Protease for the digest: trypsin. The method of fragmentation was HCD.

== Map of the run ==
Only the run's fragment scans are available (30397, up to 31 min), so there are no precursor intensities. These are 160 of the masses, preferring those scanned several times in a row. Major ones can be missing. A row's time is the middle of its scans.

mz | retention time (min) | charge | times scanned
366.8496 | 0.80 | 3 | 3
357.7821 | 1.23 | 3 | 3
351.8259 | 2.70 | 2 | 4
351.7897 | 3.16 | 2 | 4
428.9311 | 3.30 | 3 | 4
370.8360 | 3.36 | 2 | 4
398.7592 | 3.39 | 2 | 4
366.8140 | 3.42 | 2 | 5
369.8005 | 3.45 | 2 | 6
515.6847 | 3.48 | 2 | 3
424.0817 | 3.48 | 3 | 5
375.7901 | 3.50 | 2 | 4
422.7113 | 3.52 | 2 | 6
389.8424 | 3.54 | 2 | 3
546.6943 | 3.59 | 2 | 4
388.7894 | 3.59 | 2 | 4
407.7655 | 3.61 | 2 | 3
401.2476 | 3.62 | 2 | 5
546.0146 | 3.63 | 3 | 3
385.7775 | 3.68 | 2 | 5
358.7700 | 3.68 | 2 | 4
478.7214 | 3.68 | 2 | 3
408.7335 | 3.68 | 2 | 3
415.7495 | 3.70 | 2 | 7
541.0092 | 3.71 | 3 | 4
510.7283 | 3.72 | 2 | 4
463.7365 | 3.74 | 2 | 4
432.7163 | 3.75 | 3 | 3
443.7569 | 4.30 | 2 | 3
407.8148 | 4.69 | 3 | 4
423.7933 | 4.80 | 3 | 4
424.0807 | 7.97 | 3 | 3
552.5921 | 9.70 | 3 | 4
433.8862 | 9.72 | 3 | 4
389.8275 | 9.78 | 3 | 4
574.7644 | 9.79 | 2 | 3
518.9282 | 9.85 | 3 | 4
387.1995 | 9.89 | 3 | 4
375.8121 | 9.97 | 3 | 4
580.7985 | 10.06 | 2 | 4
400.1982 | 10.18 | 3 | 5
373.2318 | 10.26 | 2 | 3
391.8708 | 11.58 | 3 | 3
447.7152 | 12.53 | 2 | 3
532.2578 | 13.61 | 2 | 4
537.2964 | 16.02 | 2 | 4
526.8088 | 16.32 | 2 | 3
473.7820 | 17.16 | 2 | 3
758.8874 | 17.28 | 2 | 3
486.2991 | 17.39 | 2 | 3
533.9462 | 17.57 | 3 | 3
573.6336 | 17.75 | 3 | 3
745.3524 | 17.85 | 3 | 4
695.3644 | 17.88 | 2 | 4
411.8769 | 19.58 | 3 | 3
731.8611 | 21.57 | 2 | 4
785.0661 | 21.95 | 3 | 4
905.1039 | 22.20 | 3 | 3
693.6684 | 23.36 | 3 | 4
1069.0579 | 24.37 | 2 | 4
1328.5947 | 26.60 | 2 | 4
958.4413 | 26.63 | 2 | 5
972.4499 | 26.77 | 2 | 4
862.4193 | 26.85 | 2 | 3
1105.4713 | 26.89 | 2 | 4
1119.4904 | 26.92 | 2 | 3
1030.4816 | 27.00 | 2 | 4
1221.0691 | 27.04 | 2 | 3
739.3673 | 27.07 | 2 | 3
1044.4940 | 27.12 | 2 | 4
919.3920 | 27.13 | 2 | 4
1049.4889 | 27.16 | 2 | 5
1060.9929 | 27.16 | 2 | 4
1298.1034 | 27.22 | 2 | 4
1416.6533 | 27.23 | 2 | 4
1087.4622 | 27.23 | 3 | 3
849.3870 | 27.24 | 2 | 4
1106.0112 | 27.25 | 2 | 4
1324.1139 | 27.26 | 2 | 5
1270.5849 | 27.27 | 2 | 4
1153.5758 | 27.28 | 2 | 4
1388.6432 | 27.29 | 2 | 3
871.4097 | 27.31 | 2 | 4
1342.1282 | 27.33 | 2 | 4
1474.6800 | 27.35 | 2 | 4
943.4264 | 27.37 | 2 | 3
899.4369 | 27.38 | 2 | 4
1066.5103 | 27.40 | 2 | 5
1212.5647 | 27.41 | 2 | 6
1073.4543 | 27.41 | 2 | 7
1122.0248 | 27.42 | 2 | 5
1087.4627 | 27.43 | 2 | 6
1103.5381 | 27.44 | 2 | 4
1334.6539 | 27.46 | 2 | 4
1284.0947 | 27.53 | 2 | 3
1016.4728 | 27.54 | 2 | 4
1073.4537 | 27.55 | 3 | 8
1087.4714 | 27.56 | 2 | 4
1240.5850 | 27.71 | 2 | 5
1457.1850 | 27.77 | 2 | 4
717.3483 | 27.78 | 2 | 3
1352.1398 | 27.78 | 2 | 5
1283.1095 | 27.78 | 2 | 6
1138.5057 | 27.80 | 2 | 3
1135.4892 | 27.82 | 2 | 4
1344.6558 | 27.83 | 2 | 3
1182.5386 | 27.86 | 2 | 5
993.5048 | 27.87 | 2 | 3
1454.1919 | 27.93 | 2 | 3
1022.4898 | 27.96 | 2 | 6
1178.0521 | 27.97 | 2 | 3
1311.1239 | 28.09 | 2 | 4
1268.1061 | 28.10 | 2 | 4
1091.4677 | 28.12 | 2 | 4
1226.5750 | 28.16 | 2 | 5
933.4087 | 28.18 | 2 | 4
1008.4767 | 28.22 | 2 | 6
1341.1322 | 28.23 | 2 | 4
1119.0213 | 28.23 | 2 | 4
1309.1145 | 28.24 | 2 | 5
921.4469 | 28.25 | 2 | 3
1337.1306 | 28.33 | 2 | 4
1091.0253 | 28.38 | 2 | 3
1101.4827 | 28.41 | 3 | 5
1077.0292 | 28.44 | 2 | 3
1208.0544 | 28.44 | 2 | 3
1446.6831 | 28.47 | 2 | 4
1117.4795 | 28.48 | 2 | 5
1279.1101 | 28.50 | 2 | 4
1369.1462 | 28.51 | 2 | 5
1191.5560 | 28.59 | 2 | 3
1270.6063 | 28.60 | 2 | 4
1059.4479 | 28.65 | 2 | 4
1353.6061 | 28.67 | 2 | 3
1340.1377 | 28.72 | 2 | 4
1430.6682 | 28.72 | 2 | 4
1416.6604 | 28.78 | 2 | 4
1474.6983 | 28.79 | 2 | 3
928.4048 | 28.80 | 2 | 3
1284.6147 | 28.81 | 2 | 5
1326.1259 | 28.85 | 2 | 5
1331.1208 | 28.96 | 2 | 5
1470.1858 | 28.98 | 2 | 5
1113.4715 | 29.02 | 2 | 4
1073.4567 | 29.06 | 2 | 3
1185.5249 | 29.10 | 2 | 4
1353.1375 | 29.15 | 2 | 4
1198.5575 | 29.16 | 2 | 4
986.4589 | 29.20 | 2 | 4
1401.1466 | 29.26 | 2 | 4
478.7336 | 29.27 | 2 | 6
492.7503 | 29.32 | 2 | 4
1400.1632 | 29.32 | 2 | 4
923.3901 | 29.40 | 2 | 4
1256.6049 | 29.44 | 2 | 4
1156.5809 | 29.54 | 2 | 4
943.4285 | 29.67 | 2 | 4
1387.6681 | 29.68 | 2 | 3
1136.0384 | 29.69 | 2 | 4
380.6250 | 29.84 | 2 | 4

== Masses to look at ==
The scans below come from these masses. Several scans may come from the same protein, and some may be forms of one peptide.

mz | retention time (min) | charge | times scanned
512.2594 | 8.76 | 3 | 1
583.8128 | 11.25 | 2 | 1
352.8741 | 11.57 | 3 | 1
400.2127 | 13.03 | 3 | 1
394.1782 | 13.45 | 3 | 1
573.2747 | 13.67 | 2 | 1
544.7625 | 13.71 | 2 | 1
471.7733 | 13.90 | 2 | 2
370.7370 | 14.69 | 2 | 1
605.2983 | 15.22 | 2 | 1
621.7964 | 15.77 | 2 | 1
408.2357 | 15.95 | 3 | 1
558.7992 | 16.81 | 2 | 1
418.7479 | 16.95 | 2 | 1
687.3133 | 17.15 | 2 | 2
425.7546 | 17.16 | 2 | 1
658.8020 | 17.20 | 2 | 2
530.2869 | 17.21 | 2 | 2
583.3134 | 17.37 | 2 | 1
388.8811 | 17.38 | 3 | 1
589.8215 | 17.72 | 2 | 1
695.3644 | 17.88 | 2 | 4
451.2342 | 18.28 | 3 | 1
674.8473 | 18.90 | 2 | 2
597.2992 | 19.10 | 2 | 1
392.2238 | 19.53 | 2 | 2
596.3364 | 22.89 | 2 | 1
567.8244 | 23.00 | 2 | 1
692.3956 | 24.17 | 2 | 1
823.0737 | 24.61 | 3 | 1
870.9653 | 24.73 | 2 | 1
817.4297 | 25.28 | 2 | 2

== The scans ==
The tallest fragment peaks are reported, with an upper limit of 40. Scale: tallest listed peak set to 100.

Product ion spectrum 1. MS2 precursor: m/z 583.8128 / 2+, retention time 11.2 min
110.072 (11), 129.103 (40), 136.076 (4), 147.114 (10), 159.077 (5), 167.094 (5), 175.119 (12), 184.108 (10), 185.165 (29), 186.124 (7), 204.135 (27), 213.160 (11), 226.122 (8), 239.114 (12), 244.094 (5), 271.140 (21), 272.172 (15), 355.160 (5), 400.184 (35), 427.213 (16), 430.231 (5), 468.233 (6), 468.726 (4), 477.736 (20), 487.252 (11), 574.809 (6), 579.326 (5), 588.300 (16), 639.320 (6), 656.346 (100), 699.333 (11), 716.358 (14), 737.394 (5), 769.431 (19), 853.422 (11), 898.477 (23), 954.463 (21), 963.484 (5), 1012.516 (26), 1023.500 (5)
Likeliest peptide: LVTHQTGPEGK
Posterior probability: 99%
Fragment annotation: 147.114 = y1+ +K, 204.135 = y2+ +G, 430.231 = y4+ +PE, 487.252 = y5+ +G, 588.300 = y6+ +T, 716.358 = y7+ +Q, 853.422 = y8+ +H, 427.213 = y8++, 954.463 = y9+ +T, 477.736 = y9++, 213.160 = b2+ +LV, 579.326 = b5+ +THQ, 737.394 = b7+ +TG, 963.484 = b9+ +PE, 129.103 = y1-H2O+, 186.124 = y2-H2O+, 699.333 = y7-NH3+, 185.165 = a2+, 574.809 = prec-H2O++, 110.072 = immonium H

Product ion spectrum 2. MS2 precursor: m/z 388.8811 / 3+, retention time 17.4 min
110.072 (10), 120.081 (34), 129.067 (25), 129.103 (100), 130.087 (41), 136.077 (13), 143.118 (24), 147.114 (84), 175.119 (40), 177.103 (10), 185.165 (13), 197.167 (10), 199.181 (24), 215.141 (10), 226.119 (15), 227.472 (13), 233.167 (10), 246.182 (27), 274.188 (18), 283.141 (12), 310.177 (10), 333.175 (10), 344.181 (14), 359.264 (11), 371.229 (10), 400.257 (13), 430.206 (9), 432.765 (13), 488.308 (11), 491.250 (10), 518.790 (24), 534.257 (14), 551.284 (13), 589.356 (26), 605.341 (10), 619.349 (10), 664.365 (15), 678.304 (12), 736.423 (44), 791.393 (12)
Likeliest peptide: GAGDKFTELVK
Posterior probability: 99%
Fragment annotation: 147.114 = y1+ +K, 246.182 = y2+ +V, 359.264 = y3+ +L, 488.308 = y4+ +E, 589.356 = y5+ +T, 736.423 = y6+ +F, 432.765 = y7++ +K, 518.790 = y9++ +GD, 129.067 = b2+ +GA, 129.103 = y1-H2O+, 130.087 = y1-NH3+, 344.181 = internal TEL, 491.250 = internal FTEL, 120.081 = immonium F

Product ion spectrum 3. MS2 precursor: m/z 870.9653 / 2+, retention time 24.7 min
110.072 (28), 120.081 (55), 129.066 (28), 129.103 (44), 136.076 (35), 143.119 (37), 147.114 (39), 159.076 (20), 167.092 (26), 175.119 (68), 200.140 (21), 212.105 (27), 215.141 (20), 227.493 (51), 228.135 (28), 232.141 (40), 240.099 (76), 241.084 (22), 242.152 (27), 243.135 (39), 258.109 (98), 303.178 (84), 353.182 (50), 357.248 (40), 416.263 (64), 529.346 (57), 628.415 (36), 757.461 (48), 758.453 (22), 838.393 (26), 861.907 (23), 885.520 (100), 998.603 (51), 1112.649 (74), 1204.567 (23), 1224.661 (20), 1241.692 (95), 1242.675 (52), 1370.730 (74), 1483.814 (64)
Likeliest peptide: EQLEENLQEVIIAGR
Posterior probability: 99%
Fragment annotation: 175.119 = y1+ +R, 232.141 = y2+ +G, 303.178 = y3+ +A, 416.263 = y4+ +I, 529.346 = y5+ +I, 628.415 = y6+ +V, 757.461 = y7+ +E, 885.520 = y8+ +Q, 998.603 = y9+ +L, 1112.649 = y10+ +N, 1241.692 = y11+ +E, 1370.730 = y12+ +E, 1483.814 = y13+ +L, 258.109 = b2+ +EQ, 1224.661 = y11-NH3+, 240.099 = b2-H2O+, 241.084 = b2-NH3+, 353.182 = b3-H2O+, 838.393 = b7-H2O+, 129.066 = internal AG, 200.140 = internal NL-CO, 215.141 = internal LE-CO, 228.135 = internal NL, 242.152 = internal QL, 243.135 = internal LE

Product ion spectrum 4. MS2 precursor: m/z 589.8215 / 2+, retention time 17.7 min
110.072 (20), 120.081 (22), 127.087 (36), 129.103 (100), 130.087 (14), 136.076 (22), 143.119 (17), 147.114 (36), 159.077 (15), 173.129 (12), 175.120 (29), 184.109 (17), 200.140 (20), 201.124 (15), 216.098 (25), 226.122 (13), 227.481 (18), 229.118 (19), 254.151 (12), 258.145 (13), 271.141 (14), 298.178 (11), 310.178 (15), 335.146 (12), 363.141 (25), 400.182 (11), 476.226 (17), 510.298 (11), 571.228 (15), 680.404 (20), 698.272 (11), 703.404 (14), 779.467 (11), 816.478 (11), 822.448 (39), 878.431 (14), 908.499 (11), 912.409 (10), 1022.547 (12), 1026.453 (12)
Likeliest peptide: (cam)-VNEVAVTVYK
Posterior probability: 90%
Fragment annotation: 147.114 = y1+ +K, 310.178 = y2+ +Y, 510.298 = y4+ +TV, 680.404 = y6+ +AV, 779.467 = y7+ +V, 908.499 = y8+ +E, 1022.547 = y9+ +N, 271.141 = b2+ +(cam)-VN, 400.182 = b3+ +E, 130.087 = y1-NH3+, 129.103 = a1+, 136.076 = immonium Y

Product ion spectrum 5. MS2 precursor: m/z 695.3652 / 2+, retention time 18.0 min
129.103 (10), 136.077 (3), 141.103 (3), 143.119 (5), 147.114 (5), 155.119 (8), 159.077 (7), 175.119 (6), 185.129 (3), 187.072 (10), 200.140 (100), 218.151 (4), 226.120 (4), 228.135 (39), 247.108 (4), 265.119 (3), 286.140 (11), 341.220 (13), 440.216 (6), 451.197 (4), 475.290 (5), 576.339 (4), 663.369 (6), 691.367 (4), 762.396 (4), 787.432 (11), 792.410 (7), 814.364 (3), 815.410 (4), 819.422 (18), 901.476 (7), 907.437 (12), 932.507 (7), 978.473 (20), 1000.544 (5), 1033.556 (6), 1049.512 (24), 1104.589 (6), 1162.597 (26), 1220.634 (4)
Likeliest peptide: DAVATIGASNTELK
Posterior probability: 99%
Fragment annotation: 147.114 = y1+ +K, 691.367 = y6+, 762.396 = y7+ +A, 819.422 = y8+ +G, 932.507 = y9+ +I, 1033.556 = y10+ +T, 1104.589 = y11+ +A, 187.072 = b2+ +DA, 286.140 = b3+ +V, 129.103 = y1-H2O+, 440.216 = b5-H2O+, 159.077 = a2+

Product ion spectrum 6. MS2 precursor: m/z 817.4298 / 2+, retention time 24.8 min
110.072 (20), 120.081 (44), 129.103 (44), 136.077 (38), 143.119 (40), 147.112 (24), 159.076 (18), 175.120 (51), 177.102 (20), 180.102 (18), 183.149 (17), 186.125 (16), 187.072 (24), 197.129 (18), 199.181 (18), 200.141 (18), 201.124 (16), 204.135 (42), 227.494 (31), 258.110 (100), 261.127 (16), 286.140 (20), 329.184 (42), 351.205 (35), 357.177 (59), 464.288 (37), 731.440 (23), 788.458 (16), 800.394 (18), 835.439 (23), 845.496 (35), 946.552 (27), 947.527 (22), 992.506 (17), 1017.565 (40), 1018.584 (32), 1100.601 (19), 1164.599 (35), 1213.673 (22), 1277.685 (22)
Likeliest peptide: ADAVIM(ox)ATGGPGIIFGK
Posterior probability: 99%
Fragment annotation: 147.112 = y1+ +K, 204.135 = y2+ +G, 351.205 = y3+ +F, 464.288 = y4+ +I, 731.440 = y7+ +PGI, 788.458 = y8+ +G, 845.496 = y9+ +G, 946.552 = y10+ +T, 1017.565 = y11+ +A, 1164.599 = y12+ +M(ox), 1277.685 = y13+ +I, 187.072 = b2+ +AD, 258.110 = b3+ +A, 357.177 = b4+ +V, 129.103 = y1-H2O+, 186.125 = y2-H2O+, 159.076 = a2+, 329.184 = a4+, 261.127 = internal IM(ox), 286.140 = internal DAV, 120.081 = immonium F

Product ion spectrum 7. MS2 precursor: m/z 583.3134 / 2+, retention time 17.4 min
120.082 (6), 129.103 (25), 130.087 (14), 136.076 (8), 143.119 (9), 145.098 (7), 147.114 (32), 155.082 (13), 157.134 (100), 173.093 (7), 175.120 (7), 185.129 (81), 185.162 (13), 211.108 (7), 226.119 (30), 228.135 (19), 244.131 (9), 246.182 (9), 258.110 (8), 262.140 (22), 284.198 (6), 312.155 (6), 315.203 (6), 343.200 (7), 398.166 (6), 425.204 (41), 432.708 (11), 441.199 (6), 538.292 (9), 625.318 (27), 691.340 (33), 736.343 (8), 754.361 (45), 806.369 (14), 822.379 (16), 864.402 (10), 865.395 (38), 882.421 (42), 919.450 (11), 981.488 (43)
Likeliest peptide: GAGDKFTELVK picked at isotope +1
Posterior probability: 55%
Also possible: other - 45%
Fragment annotation: 147.114 = y1+ +K, 246.182 = y2+ +V, 806.369 = b8+, 919.450 = b9+ +L, 129.103 = y1-H2O+, 130.087 = y1-NH3+, 120.082 = immonium F

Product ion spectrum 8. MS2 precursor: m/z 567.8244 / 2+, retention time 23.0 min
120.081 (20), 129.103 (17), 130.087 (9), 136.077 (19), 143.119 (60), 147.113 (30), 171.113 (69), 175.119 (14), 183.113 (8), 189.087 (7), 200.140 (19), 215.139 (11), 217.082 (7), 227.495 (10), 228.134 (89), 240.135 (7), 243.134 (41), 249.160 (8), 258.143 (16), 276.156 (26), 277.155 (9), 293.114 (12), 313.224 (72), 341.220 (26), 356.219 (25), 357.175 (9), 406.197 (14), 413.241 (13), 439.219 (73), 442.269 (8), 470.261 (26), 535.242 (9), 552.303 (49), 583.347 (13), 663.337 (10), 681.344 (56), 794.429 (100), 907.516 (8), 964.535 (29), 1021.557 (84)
Likeliest peptide: LGGIIEIYEK
Posterior probability: 99%
Fragment annotation: 147.113 = y1+ +K, 276.156 = y2+ +E, 439.219 = y3+ +Y, 552.303 = y4+ +I, 681.344 = y5+ +E, 794.429 = y6+ +I, 907.516 = y7+ +I, 964.535 = y8+ +G, 1021.557 = y9+ +G, 171.113 = b2+ +LG, 228.134 = b3+ +G, 341.220 = b4+ +I, 583.347 = b6+ +IE, 129.103 = y1-H2O+, 130.087 = y1-NH3+, 258.143 = y2-H2O+, 663.337 = y5-H2O+, 143.119 = a2+, 200.140 = a3+, 313.224 = a4+, 215.139 = internal IE-CO, 243.134 = internal IE, 249.160 = internal IY-CO, 277.155 = internal IY, 293.114 = internal YE, 356.219 = internal IIE, 406.197 = internal EIY, 413.241 = internal GIIE, 535.242 = internal EIYE, 136.077 = immonium Y

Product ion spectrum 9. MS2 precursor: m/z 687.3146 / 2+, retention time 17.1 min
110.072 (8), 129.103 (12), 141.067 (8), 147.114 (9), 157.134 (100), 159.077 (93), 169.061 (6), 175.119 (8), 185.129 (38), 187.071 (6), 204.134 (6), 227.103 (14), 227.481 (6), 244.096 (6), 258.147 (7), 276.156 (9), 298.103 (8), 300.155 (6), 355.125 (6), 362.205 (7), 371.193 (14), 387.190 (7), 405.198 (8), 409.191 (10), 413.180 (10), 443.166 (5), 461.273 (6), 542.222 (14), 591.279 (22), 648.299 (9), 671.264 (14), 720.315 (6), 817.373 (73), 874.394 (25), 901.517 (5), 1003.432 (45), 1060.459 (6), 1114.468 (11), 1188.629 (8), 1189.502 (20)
Likeliest peptide: ALE(cam)GEPEWEEK
Posterior probability: 55%
Also possible: ALEGE(cam)PEWEEK - 20%; other - 25%
Positional isomers that this scan does not fully resolve.
Fragment annotation, assuming the first: 147.114 = y1+ +K, 276.156 = y2+ +E, 405.198 = y3+ +E, 591.279 = y4+ +W, 720.315 = y5+ +E, 817.373 = y6+ +P, 409.191 = y6++, 1003.432 = y8+ +GE, 1189.502 = y9+ +E(cam), 185.129 = b2+ +AL, 371.193 = b3+ +E(cam), 129.103 = y1-H2O+, 258.147 = y2-H2O+, 387.190 = y3-H2O+, 157.134 = a2+, 159.077 = internal GE-CO, 169.061 = internal GE-H2O, 187.071 = internal GE, 227.103 = internal EP, 300.155 = internal LE(cam), 413.180 = internal PEW, 542.222 = internal EPEW, 671.264 = internal PEWEE

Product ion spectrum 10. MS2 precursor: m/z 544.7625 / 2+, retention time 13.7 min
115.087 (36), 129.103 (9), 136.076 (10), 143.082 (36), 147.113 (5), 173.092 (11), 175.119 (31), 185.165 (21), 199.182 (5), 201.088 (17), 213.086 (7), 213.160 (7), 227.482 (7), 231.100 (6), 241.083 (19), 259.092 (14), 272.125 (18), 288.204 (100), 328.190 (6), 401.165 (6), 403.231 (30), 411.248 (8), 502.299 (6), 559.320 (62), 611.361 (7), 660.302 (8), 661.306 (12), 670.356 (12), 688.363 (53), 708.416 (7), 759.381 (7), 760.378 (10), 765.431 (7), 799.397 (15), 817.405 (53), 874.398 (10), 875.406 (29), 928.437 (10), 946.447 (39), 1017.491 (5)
Likeliest peptide: AAEEEGVDIR
Posterior probability: 99%
Fragment annotation: 175.119 = y1+ +R, 288.204 = y2+ +I, 403.231 = y3+ +D, 502.299 = y4+ +V, 559.320 = y5+ +G, 688.363 = y6+ +E, 817.405 = y7+ +E, 946.447 = y8+ +E, 1017.491 = y9+ +A, 143.082 = b2+ +AA, 272.125 = b3+ +E, 401.165 = b4+ +E, 670.356 = y6-H2O+, 799.397 = y7-H2O+, 928.437 = y8-H2O+, 115.087 = a2+, 173.092 = internal AE-CO, 201.088 = internal AE, 231.100 = internal EE-CO, 241.083 = internal EE-H2O, 259.092 = internal EE, 328.190 = internal VDI

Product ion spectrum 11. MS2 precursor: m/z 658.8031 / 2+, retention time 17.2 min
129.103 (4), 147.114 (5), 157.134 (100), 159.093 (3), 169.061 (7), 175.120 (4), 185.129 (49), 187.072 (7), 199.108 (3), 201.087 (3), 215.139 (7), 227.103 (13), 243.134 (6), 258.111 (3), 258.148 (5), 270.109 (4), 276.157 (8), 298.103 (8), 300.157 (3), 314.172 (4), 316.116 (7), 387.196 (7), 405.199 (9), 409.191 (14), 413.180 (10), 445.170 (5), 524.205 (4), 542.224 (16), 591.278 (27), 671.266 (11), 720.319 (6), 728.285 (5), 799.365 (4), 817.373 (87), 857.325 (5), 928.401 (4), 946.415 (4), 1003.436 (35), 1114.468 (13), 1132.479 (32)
Likeliest peptide: ALEGEPEWEEK
Posterior probability: 99%
Fragment annotation: 147.114 = y1+ +K, 276.157 = y2+ +E, 405.199 = y3+ +E, 591.278 = y4+ +W, 720.319 = y5+ +E, 817.373 = y6+ +P, 409.191 = y6++, 946.415 = y7+ +E, 1003.436 = y8+ +G, 1132.479 = y9+ +E, 185.129 = b2+ +AL, 314.172 = b3+ +E, 129.103 = y1-H2O+, 258.148 = y2-H2O+, 799.365 = y6-H2O+, 928.401 = y7-H2O+, 1114.468 = y9-H2O+, 157.134 = a2+, 169.061 = internal EG-H2O, 187.072 = internal EG, 199.108 = internal EP-CO, 215.139 = internal LE-CO, 227.103 = internal EP, 243.134 = internal LE, 298.103 = internal EGE-H2O, 300.157 = internal LEG, 316.116 = internal EGE, 413.180 = internal PEW, 445.170 = internal EWE, 542.224 = internal EPEW, 671.266 = internal PEWEE, 159.093 = immonium W

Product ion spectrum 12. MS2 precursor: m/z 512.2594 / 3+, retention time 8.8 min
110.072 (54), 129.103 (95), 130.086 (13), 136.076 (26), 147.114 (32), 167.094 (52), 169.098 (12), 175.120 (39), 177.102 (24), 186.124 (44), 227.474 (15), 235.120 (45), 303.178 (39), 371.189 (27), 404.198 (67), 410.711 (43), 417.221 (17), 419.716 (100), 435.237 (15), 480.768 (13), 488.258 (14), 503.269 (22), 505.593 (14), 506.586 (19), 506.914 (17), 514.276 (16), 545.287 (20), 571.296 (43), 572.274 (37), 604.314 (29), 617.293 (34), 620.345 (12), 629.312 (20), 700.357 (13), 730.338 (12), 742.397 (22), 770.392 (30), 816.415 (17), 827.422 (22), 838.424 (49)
Likeliest peptide: (cam)-RPYAPGQHGPNQR
Posterior probability: 40%
Also possible: RPYAPGQH(cam)GPNQR - 20%; other - 40%
Positional isomers that this scan does not fully resolve.
Fragment annotation, assuming the first: 175.120 = y1+ +R, 303.178 = y2+ +Q, 417.221 = y3+ +N, 514.276 = y4+ +P, 571.296 = y5+ +G, 545.287 = b4+, 827.422 = b7+ +PGQ, 506.586 = prec-NH3+++, 110.072 = immonium H, 136.076 = immonium Y

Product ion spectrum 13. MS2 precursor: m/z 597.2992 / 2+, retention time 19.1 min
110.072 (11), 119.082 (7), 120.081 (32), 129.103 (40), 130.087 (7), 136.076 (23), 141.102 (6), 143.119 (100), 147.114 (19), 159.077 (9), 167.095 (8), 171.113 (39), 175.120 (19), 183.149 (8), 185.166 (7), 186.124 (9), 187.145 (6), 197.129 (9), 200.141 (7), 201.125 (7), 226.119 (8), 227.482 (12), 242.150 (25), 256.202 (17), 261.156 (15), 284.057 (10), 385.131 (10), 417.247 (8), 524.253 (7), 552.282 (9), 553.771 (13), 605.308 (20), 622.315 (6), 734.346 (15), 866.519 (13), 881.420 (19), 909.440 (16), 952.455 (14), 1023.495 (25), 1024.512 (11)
Likeliest peptide: AVAAFEGMGVNK
Posterior probability: 99%
Fragment annotation: 147.114 = y1+ +K, 261.156 = y2+ +N, 417.247 = y4+ +GV, 605.308 = y6+ +GM, 734.346 = y7+ +E, 881.420 = y8+ +F, 952.455 = y9+ +A, 1023.495 = y10+ +A, 171.113 = b2+ +AV, 242.150 = b3+ +A, 129.103 = y1-H2O+, 130.087 = y1-NH3+, 143.119 = a2+, 120.081 = immonium F

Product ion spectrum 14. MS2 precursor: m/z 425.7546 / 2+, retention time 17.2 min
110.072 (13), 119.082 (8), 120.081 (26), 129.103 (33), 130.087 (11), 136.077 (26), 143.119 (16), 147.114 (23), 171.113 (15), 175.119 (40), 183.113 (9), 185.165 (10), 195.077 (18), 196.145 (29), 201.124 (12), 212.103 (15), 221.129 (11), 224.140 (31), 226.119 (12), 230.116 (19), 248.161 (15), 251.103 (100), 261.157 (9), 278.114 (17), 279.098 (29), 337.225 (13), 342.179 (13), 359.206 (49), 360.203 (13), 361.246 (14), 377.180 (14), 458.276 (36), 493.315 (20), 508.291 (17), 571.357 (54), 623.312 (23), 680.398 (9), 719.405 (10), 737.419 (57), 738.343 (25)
Likeliest peptide: IGGYVLTK
Posterior probability: 99%
Fragment annotation: 147.114 = y1+ +K, 248.161 = y2+ +T, 361.246 = y3+ +L, 680.398 = y6+ +GYV, 737.419 = y7+ +G, 171.113 = b2+ +IG, 129.103 = y1-H2O+, 130.087 = y1-NH3+, 719.405 = y7-H2O+, 143.119 = a2+, 278.114 = internal GGY, 377.180 = internal GGYV, 136.077 = immonium Y

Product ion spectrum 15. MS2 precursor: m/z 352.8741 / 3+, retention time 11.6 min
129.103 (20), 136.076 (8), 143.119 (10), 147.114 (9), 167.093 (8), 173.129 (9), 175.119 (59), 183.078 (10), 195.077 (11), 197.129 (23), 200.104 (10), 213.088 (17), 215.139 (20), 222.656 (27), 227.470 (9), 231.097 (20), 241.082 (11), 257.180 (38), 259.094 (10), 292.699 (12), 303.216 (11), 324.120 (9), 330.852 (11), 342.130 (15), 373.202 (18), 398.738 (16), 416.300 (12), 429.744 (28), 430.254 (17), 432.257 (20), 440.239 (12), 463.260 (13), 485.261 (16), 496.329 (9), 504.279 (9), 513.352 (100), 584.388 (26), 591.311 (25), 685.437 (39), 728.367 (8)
Likeliest peptide: IEETAPLKR
Posterior probability: 99%
Fragment annotation: 175.119 = y1+ +R, 303.216 = y2+ +K, 416.300 = y3+ +L, 513.352 = y4+ +P, 257.180 = y4++, 584.388 = y5+ +A, 292.699 = y5++, 685.437 = y6+ +T, 496.329 = y4-NH3+, 398.738 = y7-H2O++, 463.260 = y8-H2O++, 215.139 = a2+, 213.088 = internal ET-H2O, 231.097 = internal ET, 241.082 = internal EE-H2O, 259.094 = internal EE

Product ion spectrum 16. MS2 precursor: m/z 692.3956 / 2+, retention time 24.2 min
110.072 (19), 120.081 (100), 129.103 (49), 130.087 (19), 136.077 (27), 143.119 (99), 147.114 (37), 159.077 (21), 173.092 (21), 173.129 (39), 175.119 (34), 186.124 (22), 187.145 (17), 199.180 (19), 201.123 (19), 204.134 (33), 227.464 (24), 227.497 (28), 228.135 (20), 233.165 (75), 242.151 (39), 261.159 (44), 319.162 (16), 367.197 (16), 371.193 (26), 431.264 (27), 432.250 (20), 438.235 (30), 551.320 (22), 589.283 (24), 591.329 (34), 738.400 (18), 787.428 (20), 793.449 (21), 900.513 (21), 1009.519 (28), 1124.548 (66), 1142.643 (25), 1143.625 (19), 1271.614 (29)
Likeliest peptide: IQELLE(cam)AVGLNK
Posterior probability: 70%
Also possible: other - 30%
Fragment annotation: 147.114 = y1+ +K, 261.159 = y2+ +N, 431.264 = y4+ +GL, 787.428 = y7+ +E(cam)AV, 900.513 = y8+ +L, 1142.643 = y10+ +EL, 242.151 = b2+ +IQ, 371.193 = b3+ +E, 129.103 = y1-H2O+, 130.087 = y1-NH3+, 228.135 = internal AVG

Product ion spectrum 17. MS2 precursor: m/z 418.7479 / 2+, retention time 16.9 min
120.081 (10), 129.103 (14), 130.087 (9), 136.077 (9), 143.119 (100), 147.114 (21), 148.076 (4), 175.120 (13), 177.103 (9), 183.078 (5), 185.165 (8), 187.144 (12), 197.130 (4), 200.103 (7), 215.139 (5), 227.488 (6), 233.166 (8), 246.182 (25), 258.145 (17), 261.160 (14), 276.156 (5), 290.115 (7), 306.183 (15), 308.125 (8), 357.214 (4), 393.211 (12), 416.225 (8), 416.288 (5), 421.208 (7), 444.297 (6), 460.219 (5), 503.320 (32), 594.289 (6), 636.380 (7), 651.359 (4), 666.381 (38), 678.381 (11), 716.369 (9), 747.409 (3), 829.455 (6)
Likeliest peptide: (cam)-IYSGIVK
Posterior probability: 90%
Fragment annotation: 147.114 = y1+ +K, 246.182 = y2+ +V, 416.288 = y4+ +GI, 503.320 = y5+ +S, 666.381 = y6+ +Y, 421.208 = b3+ +(cam)-IYS, 129.103 = y1-H2O+, 130.087 = y1-NH3+, 460.219 = b4-H2O+, 143.119 = a1+, 306.183 = a2+, 393.211 = a3+, 258.145 = internal SGI, 290.115 = internal YSG-H2O, 308.125 = internal YSG, 357.214 = internal SGIV, 136.077 = immonium Y

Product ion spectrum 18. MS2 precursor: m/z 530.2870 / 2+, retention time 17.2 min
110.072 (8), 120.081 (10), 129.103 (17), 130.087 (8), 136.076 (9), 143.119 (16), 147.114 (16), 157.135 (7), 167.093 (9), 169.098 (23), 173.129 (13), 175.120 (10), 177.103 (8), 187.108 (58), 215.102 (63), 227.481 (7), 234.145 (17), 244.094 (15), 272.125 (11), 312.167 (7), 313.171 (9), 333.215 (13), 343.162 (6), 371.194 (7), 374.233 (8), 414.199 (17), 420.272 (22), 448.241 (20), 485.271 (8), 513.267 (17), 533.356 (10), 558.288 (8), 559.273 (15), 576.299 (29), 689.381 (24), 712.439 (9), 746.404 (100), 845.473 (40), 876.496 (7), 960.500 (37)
Likeliest peptide: VDVGIQDVSK
Posterior probability: 99%
Fragment annotation: 147.114 = y1+ +K, 234.145 = y2+ +S, 333.215 = y3+ +V, 448.241 = y4+ +D, 576.299 = y5+ +Q, 689.381 = y6+ +I, 746.404 = y7+ +G, 845.473 = y8+ +V, 960.500 = y9+ +D, 215.102 = b2+ +VD, 371.194 = b4+ +VG, 129.103 = y1-H2O+, 130.087 = y1-NH3+, 558.288 = y5-H2O+, 559.273 = y5-NH3+, 187.108 = a2+, 244.094 = internal QD, 272.125 = internal DVG, 343.162 = internal QDV, 414.199 = internal GIQD

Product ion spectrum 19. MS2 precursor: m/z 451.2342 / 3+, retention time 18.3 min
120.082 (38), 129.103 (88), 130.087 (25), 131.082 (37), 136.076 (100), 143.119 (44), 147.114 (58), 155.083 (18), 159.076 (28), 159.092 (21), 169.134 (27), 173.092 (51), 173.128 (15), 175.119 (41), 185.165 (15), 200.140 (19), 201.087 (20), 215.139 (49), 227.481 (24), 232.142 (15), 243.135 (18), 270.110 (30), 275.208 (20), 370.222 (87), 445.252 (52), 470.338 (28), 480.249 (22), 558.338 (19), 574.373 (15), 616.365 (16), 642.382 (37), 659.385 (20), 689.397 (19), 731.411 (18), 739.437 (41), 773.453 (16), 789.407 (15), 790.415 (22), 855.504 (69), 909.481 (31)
Likeliest peptide: LEAEGYDWIKK
Posterior probability: 99%
Fragment annotation: 147.114 = y1+ +K, 275.208 = y2+ +K, 574.373 = y4+ +WI, 689.397 = y5+ +D, 909.481 = y7+ +GY, 243.135 = b2+ +LE, 129.103 = y1-H2O+, 130.087 = y1-NH3+, 215.139 = a2+, 136.076 = immonium Y, 159.092 = immonium W

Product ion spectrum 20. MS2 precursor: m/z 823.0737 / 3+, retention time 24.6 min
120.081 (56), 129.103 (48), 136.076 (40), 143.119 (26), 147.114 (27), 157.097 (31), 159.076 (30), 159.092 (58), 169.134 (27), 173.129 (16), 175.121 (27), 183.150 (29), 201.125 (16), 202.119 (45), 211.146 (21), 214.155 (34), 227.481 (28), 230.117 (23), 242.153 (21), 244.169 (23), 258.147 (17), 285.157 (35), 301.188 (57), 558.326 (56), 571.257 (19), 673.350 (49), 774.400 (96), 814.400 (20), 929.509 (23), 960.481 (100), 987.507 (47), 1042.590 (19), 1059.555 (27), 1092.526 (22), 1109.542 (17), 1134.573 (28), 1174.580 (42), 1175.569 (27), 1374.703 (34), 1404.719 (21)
Likeliest peptide: VGQSSDYDKLSLDVWTDGSIGPK
Posterior probability: 99%
Fragment annotation: 147.114 = y1+ +K, 244.169 = y2+ +P, 301.188 = y3+ +G, 558.326 = y6+ +GSI, 673.350 = y7+ +D, 774.400 = y8+ +T, 960.481 = y9+ +W, 1059.555 = y10+ +V, 1174.580 = y11+ +D, 1374.703 = y13+ +SL, 157.097 = b2+ +VG, 285.157 = b3+ +Q, 242.153 = y5-H2O++, 1175.569 = y22-H2O++, 129.103 = a2+, 173.129 = internal LS-CO, 201.125 = internal LS, 258.147 = internal GSI, 136.076 = immonium Y, 159.092 = immonium W

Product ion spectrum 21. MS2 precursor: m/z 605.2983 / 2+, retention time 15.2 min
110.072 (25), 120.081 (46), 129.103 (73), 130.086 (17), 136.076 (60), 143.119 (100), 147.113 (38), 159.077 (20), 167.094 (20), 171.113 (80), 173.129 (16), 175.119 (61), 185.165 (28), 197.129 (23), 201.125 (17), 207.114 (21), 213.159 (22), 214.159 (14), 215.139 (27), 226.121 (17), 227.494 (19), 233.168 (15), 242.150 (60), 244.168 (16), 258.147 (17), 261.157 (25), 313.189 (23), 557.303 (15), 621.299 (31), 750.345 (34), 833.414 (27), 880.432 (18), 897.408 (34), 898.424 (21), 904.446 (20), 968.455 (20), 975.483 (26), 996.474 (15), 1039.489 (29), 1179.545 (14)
Relative to scan 13, this peptide measures about 16.00 Da heavier. The peaks in common include that scan's b2+, b3+, y1+ and y2+. Moved by the same mass: that scan's y6+ to 621.299, y7+ to 750.345, y8+ to 897.408, y9+ to 968.455, y10+ to 1039.489.
Likeliest peptide: AVAAFEGM(ox)GVNK
Posterior probability: 99%
Fragment annotation: 147.113 = y1+ +K, 261.157 = y2+ +N, 621.299 = y6+, 750.345 = y7+ +E, 897.408 = y8+ +F, 968.455 = y9+ +A, 1039.489 = y10+ +A, 171.113 = b2+ +AV, 242.150 = b3+ +A, 313.189 = b4+ +A, 129.103 = y1-H2O+, 130.086 = y1-NH3+, 557.303 = y6-CH4SO+, 833.414 = y8-CH4SO+, 143.119 = a2+, 214.159 = a3+, 120.081 = immonium F

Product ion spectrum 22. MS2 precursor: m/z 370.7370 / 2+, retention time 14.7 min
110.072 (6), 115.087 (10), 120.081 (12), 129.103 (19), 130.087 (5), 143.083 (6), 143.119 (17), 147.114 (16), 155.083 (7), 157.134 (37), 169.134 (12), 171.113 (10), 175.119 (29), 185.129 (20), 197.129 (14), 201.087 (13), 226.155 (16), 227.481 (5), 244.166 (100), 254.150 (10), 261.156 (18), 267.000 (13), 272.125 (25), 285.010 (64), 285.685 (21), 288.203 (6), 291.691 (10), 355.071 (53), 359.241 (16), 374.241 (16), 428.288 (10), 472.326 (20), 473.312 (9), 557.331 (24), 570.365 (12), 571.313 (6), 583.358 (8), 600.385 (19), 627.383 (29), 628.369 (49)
Likeliest peptide: IGPVINK
Posterior probability: 99%
Fragment annotation: 147.114 = y1+ +K, 261.156 = y2+ +N, 374.241 = y3+ +I, 473.312 = y4+ +V, 570.365 = y5+ +P, 285.685 = y5++, 627.383 = y6+ +G, 171.113 = b2+ +IG, 129.103 = y1-H2O+, 130.087 = y1-NH3+, 143.119 = a2+

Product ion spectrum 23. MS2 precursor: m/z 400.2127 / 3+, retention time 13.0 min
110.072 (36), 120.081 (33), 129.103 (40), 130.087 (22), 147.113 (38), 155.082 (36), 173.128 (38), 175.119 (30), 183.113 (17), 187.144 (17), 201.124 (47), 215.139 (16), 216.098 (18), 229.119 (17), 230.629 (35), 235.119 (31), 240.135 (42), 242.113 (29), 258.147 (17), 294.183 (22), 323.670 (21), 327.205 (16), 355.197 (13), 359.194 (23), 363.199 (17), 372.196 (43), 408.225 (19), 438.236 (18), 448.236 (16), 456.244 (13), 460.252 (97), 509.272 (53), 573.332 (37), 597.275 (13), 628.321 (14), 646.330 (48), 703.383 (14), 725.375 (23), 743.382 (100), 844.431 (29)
Likeliest peptide: PGSITPHTNFK
Posterior probability: 99%
Fragment annotation: 147.113 = y1+ +K, 294.183 = y2+ +F, 408.225 = y3+ +N, 509.272 = y4+ +T, 646.330 = y5+ +H, 323.670 = y5++, 743.382 = y6+ +P, 372.196 = y6++, 844.431 = y7+ +T, 155.082 = b2+ +PG, 242.113 = b3+ +S, 355.197 = b4+ +I, 456.244 = b5+ +T, 129.103 = y1-H2O+, 130.087 = y1-NH3+, 628.321 = y5-H2O+, 725.375 = y6-H2O+, 438.236 = b5-H2O+, 327.205 = a4+, 173.128 = internal SI-CO, 183.113 = internal SI-H2O, 187.144 = internal IT-CO, 201.124 = internal SI, 215.139 = internal IT, 216.098 = internal TN, 235.119 = internal PH, 240.135 = internal GSI-H2O, 258.147 = internal GSI, 359.194 = internal GSIT, 597.275 = internal PHTNF, 110.072 = immonium H, 120.081 = immonium F

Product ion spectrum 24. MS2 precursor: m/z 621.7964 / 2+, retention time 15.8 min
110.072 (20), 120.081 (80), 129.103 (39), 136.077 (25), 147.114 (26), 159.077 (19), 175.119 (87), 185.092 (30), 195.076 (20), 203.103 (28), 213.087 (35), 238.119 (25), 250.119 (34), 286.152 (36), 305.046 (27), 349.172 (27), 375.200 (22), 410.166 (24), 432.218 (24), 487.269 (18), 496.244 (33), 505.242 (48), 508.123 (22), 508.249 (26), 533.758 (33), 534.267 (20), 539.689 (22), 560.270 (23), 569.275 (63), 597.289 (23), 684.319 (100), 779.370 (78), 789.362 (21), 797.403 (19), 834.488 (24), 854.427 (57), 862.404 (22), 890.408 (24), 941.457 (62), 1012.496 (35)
Likeliest peptide: ETASGISTFSDK
Posterior probability: 99%
Fragment annotation: 147.114 = y1+ +K, 349.172 = y3+ +SD, 496.244 = y4+ +F, 597.289 = y5+ +T, 684.319 = y6+ +S, 797.403 = y7+ +I, 854.427 = y8+ +G, 941.457 = y9+ +S, 1012.496 = y10+ +A, 129.103 = y1-H2O+, 213.087 = b2-H2O+, 203.103 = a2+, 120.081 = immonium F

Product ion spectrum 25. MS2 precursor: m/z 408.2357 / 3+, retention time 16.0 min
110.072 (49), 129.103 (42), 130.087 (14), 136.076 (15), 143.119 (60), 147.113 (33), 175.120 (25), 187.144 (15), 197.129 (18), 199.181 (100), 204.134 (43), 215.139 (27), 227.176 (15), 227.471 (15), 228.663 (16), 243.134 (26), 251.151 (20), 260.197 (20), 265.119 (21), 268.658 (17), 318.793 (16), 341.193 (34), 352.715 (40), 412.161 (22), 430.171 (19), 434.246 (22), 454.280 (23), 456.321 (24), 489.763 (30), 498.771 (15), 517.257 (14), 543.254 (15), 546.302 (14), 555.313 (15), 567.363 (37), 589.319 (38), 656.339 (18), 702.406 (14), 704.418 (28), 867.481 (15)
Likeliest peptide: LIEYHLLHGK
Posterior probability: 99%
Fragment annotation: 147.113 = y1+ +K, 204.134 = y2+ +G, 341.193 = y3+ +H, 454.280 = y4+ +L, 567.363 = y5+ +L, 704.418 = y6+ +H, 352.715 = y6++, 867.481 = y7+ +Y, 434.246 = y7++, 498.771 = y8++ +E, 555.313 = y9++ +I, 227.176 = b2+ +LI, 656.339 = b5+ +EYH, 129.103 = y1-H2O+, 130.087 = y1-NH3+, 489.763 = y8-H2O++, 546.302 = y9-H2O++, 199.181 = a2+, 215.139 = internal IE-CO, 243.134 = internal IE, 251.151 = internal HL, 412.161 = internal EYH-H2O, 430.171 = internal EYH, 543.254 = internal IEYH, 110.072 = immonium H, 136.076 = immonium Y

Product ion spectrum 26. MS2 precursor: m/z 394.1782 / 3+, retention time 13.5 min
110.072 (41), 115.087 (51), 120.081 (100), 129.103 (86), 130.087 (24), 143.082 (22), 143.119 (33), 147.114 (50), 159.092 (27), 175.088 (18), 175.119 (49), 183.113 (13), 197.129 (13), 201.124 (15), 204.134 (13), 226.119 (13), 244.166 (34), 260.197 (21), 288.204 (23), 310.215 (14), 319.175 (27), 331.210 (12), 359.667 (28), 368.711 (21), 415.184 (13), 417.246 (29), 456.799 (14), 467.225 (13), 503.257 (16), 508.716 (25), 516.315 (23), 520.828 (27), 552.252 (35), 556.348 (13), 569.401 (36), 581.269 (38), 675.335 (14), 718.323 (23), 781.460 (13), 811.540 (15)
Likeliest peptide: FWEHNYER
Posterior probability: 98%
Fragment annotation: 175.119 = y1+ +R, 467.225 = y3+ +YE, 581.269 = y4+ +N, 718.323 = y5+ +H, 359.667 = y5++, 415.184 = y6-H2O++, 508.716 = y7-NH3++, 110.072 = immonium H, 120.081 = immonium F, 159.092 = immonium W

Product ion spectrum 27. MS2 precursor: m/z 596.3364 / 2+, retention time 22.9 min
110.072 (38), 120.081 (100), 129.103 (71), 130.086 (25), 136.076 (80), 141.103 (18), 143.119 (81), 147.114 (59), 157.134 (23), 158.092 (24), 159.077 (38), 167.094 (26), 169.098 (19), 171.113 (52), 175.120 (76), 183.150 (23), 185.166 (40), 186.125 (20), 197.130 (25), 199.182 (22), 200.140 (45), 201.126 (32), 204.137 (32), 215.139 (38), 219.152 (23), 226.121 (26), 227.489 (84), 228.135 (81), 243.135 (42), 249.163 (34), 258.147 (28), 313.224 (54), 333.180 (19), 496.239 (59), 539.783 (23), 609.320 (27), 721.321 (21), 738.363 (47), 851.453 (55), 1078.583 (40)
Against scan 8, the neutral mass is about 57.02 Da heavier. Recurring here: scan 8's b2+, b3+ and y1+. Shifted by that mass: that scan's y2+ to 333.180, y3+ to 496.239, y4+ to 609.320, y5+ to 738.363, y6+ to 851.453.
Likeliest peptide: LGGIIEIYE(cam)K
Posterior probability: 75%
Also possible: other - 25%
Fragment annotation: 147.114 = y1+ +K, 333.180 = y2+ +E(cam), 496.239 = y3+ +Y, 609.320 = y4+ +I, 738.363 = y5+ +E, 851.453 = y6+ +I, 1078.583 = y9+ +GGI, 539.783 = y9++, 171.113 = b2+ +LG, 228.135 = b3+ +G, 129.103 = y1-H2O+, 130.086 = y1-NH3+, 143.119 = a2+, 200.140 = a3+, 215.139 = internal IE-CO, 243.135 = internal IE, 136.076 = immonium Y

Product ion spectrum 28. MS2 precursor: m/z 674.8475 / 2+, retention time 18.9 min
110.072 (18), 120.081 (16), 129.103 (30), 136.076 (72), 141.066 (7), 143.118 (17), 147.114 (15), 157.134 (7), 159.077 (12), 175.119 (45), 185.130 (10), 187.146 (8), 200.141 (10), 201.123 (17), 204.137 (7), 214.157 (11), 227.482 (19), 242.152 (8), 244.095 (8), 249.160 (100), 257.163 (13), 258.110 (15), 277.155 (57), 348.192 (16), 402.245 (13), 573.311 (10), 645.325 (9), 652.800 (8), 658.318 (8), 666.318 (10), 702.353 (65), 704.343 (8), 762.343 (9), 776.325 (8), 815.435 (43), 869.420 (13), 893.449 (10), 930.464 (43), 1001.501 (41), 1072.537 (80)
Likeliest peptide: YLAADIGQDNIR
Posterior probability: 99%
Fragment annotation: 175.119 = y1+ +R, 402.245 = y3+ +NI, 645.325 = y5+ +QD, 702.353 = y6+ +G, 815.435 = y7+ +I, 930.464 = y8+ +D, 1001.501 = y9+ +A, 1072.537 = y10+ +A, 277.155 = b2+ +YL, 348.192 = b3+ +A, 249.160 = a2+, 157.134 = internal LA-CO, 185.130 = internal LA, 258.110 = internal AAD, 136.076 = immonium Y

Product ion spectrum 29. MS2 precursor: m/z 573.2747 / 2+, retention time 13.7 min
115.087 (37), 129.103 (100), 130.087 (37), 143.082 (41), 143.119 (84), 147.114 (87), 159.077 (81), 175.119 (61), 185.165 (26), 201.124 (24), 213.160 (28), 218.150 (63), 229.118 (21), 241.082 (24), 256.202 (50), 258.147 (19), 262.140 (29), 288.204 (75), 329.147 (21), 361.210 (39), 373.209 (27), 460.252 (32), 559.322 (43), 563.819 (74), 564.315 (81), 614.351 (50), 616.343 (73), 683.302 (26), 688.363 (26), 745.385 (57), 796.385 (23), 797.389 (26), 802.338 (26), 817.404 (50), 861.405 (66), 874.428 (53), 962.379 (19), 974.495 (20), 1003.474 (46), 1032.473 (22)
Against scan 10, this peptide measures about 57.02 Da heavier. Recurring here: that scan's b2+, y1+ and y2+. Moved by the same mass: that scan's y3+ to 460.252, y4+ to 559.322, y5+ to 616.343, y6+ to 745.385, y7+ to 874.428.
Likeliest peptide: AAEEEGVD(cam)IR
Posterior probability: 65%
Also possible: AAE(cam)EEGVDIR - 10%; other - 25%
Positional isomers that this scan does not fully resolve.
Fragment annotation, assuming the first: 175.119 = y1+ +R, 288.204 = y2+ +I, 460.252 = y3+ +D(cam), 559.322 = y4+ +V, 616.343 = y5+ +G, 745.385 = y6+ +E, 874.428 = y7+ +E, 1003.474 = y8+ +E, 143.082 = b2+ +AA, 115.087 = a2+, 329.147 = internal GVD(cam)

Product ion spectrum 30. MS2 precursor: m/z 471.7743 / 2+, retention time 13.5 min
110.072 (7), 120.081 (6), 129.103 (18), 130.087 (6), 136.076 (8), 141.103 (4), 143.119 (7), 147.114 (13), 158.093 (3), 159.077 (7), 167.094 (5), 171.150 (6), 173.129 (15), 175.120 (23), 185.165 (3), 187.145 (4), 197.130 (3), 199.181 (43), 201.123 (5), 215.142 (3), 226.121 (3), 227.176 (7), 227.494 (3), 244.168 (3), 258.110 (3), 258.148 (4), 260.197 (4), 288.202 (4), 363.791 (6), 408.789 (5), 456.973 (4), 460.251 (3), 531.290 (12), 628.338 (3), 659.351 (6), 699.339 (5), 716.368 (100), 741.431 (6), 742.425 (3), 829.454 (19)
Likeliest peptide: IIGQAE(cam)VR
Posterior probability: 75%
Also possible: other - 25%
Fragment annotation: 175.120 = y1+ +R, 460.251 = y3+ +E(cam)V, 531.290 = y4+ +A, 659.351 = y5+ +Q, 716.368 = y6+ +G, 829.454 = y7+ +I, 227.176 = b2+ +II, 158.093 = y1-NH3+, 699.339 = y6-NH3+, 199.181 = a2+, 258.110 = internal AE(cam)

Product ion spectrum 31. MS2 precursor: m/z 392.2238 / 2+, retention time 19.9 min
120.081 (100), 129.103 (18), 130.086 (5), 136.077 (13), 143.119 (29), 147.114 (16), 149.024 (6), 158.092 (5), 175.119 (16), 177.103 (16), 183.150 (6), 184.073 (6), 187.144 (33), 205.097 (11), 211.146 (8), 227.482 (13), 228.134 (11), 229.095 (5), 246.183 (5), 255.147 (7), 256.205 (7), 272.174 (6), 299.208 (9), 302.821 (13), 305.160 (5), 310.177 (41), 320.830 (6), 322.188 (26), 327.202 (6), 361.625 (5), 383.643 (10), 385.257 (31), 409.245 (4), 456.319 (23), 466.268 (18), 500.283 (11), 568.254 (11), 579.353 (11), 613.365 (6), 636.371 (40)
Likeliest peptide: FGLGVYK
Posterior probability: 99%
Fragment annotation: 147.114 = y1+ +K, 310.177 = y2+ +Y, 409.245 = y3+ +V, 466.268 = y4+ +G, 579.353 = y5+ +L, 636.371 = y6+ +G, 205.097 = b2+ +FG, 129.103 = y1-H2O+, 130.086 = y1-NH3+, 177.103 = a2+, 228.134 = internal GLG, 327.202 = internal GLGV, 120.081 = immonium F, 136.077 = immonium Y

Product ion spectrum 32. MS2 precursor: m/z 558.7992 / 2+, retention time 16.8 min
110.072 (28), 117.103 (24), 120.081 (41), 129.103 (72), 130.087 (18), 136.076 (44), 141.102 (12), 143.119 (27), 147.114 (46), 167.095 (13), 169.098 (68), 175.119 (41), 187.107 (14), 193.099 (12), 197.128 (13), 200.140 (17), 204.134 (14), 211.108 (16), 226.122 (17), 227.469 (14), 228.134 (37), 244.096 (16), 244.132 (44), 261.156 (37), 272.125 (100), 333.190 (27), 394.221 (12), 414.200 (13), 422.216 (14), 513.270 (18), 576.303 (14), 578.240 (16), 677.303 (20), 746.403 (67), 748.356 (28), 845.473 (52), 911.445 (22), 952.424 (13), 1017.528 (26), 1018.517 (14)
Compared with scan 18, this peptide measures about 57.02 Da heavier. Shared peaks include scan 18's y1+, y5+, y7+ and y8+. Moved by the same mass: scan 18's b2+ to 272.125, y9+ to 1017.528.
Likeliest peptide: VD(cam)VGIQDVSK
Posterior probability: 85%
Also possible: other - 15%
Fragment annotation: 147.114 = y1+ +K, 576.303 = y5+, 746.403 = y7+ +GI, 845.473 = y8+ +V, 1017.528 = y9+ +D(cam), 272.125 = b2+ +VD(cam), 129.103 = y1-H2O+, 130.087 = y1-NH3+, 244.132 = a2+, 414.200 = internal GIQD

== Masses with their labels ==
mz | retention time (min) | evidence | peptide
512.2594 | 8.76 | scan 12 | (cam)-RPYAPGQHGPNQR (only a guess)
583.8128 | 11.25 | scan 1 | LVTHQTGPEGK
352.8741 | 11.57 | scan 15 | IEETAPLKR
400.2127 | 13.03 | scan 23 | PGSITPHTNFK
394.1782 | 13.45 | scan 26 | FWEHNYER
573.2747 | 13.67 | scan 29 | AAEEEGVD(cam)IR (uncertain)
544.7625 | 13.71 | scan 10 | AAEEEGVDIR
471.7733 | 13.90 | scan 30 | IIGQAE(cam)VR (uncertain)
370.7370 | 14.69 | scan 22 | IGPVINK
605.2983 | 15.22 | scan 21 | AVAAFEGM(ox)GVNK
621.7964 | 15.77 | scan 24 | ETASGISTFSDK
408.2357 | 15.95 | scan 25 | LIEYHLLHGK
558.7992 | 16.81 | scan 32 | VD(cam)VGIQDVSK
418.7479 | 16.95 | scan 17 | (cam)-IYSGIVK
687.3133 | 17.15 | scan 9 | ALE(cam)GEPEWEEK (uncertain)
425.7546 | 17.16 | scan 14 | IGGYVLTK
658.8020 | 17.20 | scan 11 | ALEGEPEWEEK
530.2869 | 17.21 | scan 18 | VDVGIQDVSK
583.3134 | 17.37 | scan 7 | GAGDKFTELVK picked at isotope +1 (uncertain)
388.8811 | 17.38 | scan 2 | GAGDKFTELVK
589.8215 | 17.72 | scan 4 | (cam)-VNEVAVTVYK
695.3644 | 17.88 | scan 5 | DAVATIGASNTELK
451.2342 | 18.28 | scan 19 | LEAEGYDWIKK
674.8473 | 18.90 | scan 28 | YLAADIGQDNIR
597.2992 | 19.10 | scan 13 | AVAAFEGMGVNK
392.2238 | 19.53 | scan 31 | FGLGVYK
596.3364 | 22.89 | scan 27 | LGGIIEIYE(cam)K (uncertain)
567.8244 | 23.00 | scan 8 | LGGIIEIYEK
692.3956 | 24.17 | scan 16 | IQELLE(cam)AVGLNK (uncertain)
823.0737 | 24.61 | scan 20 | VGQSSDYDKLSLDVWTDGSIGPK
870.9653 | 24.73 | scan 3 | EQLEENLQEVIIAGR
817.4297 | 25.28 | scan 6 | ADAVIM(ox)ATGGPGIIFGK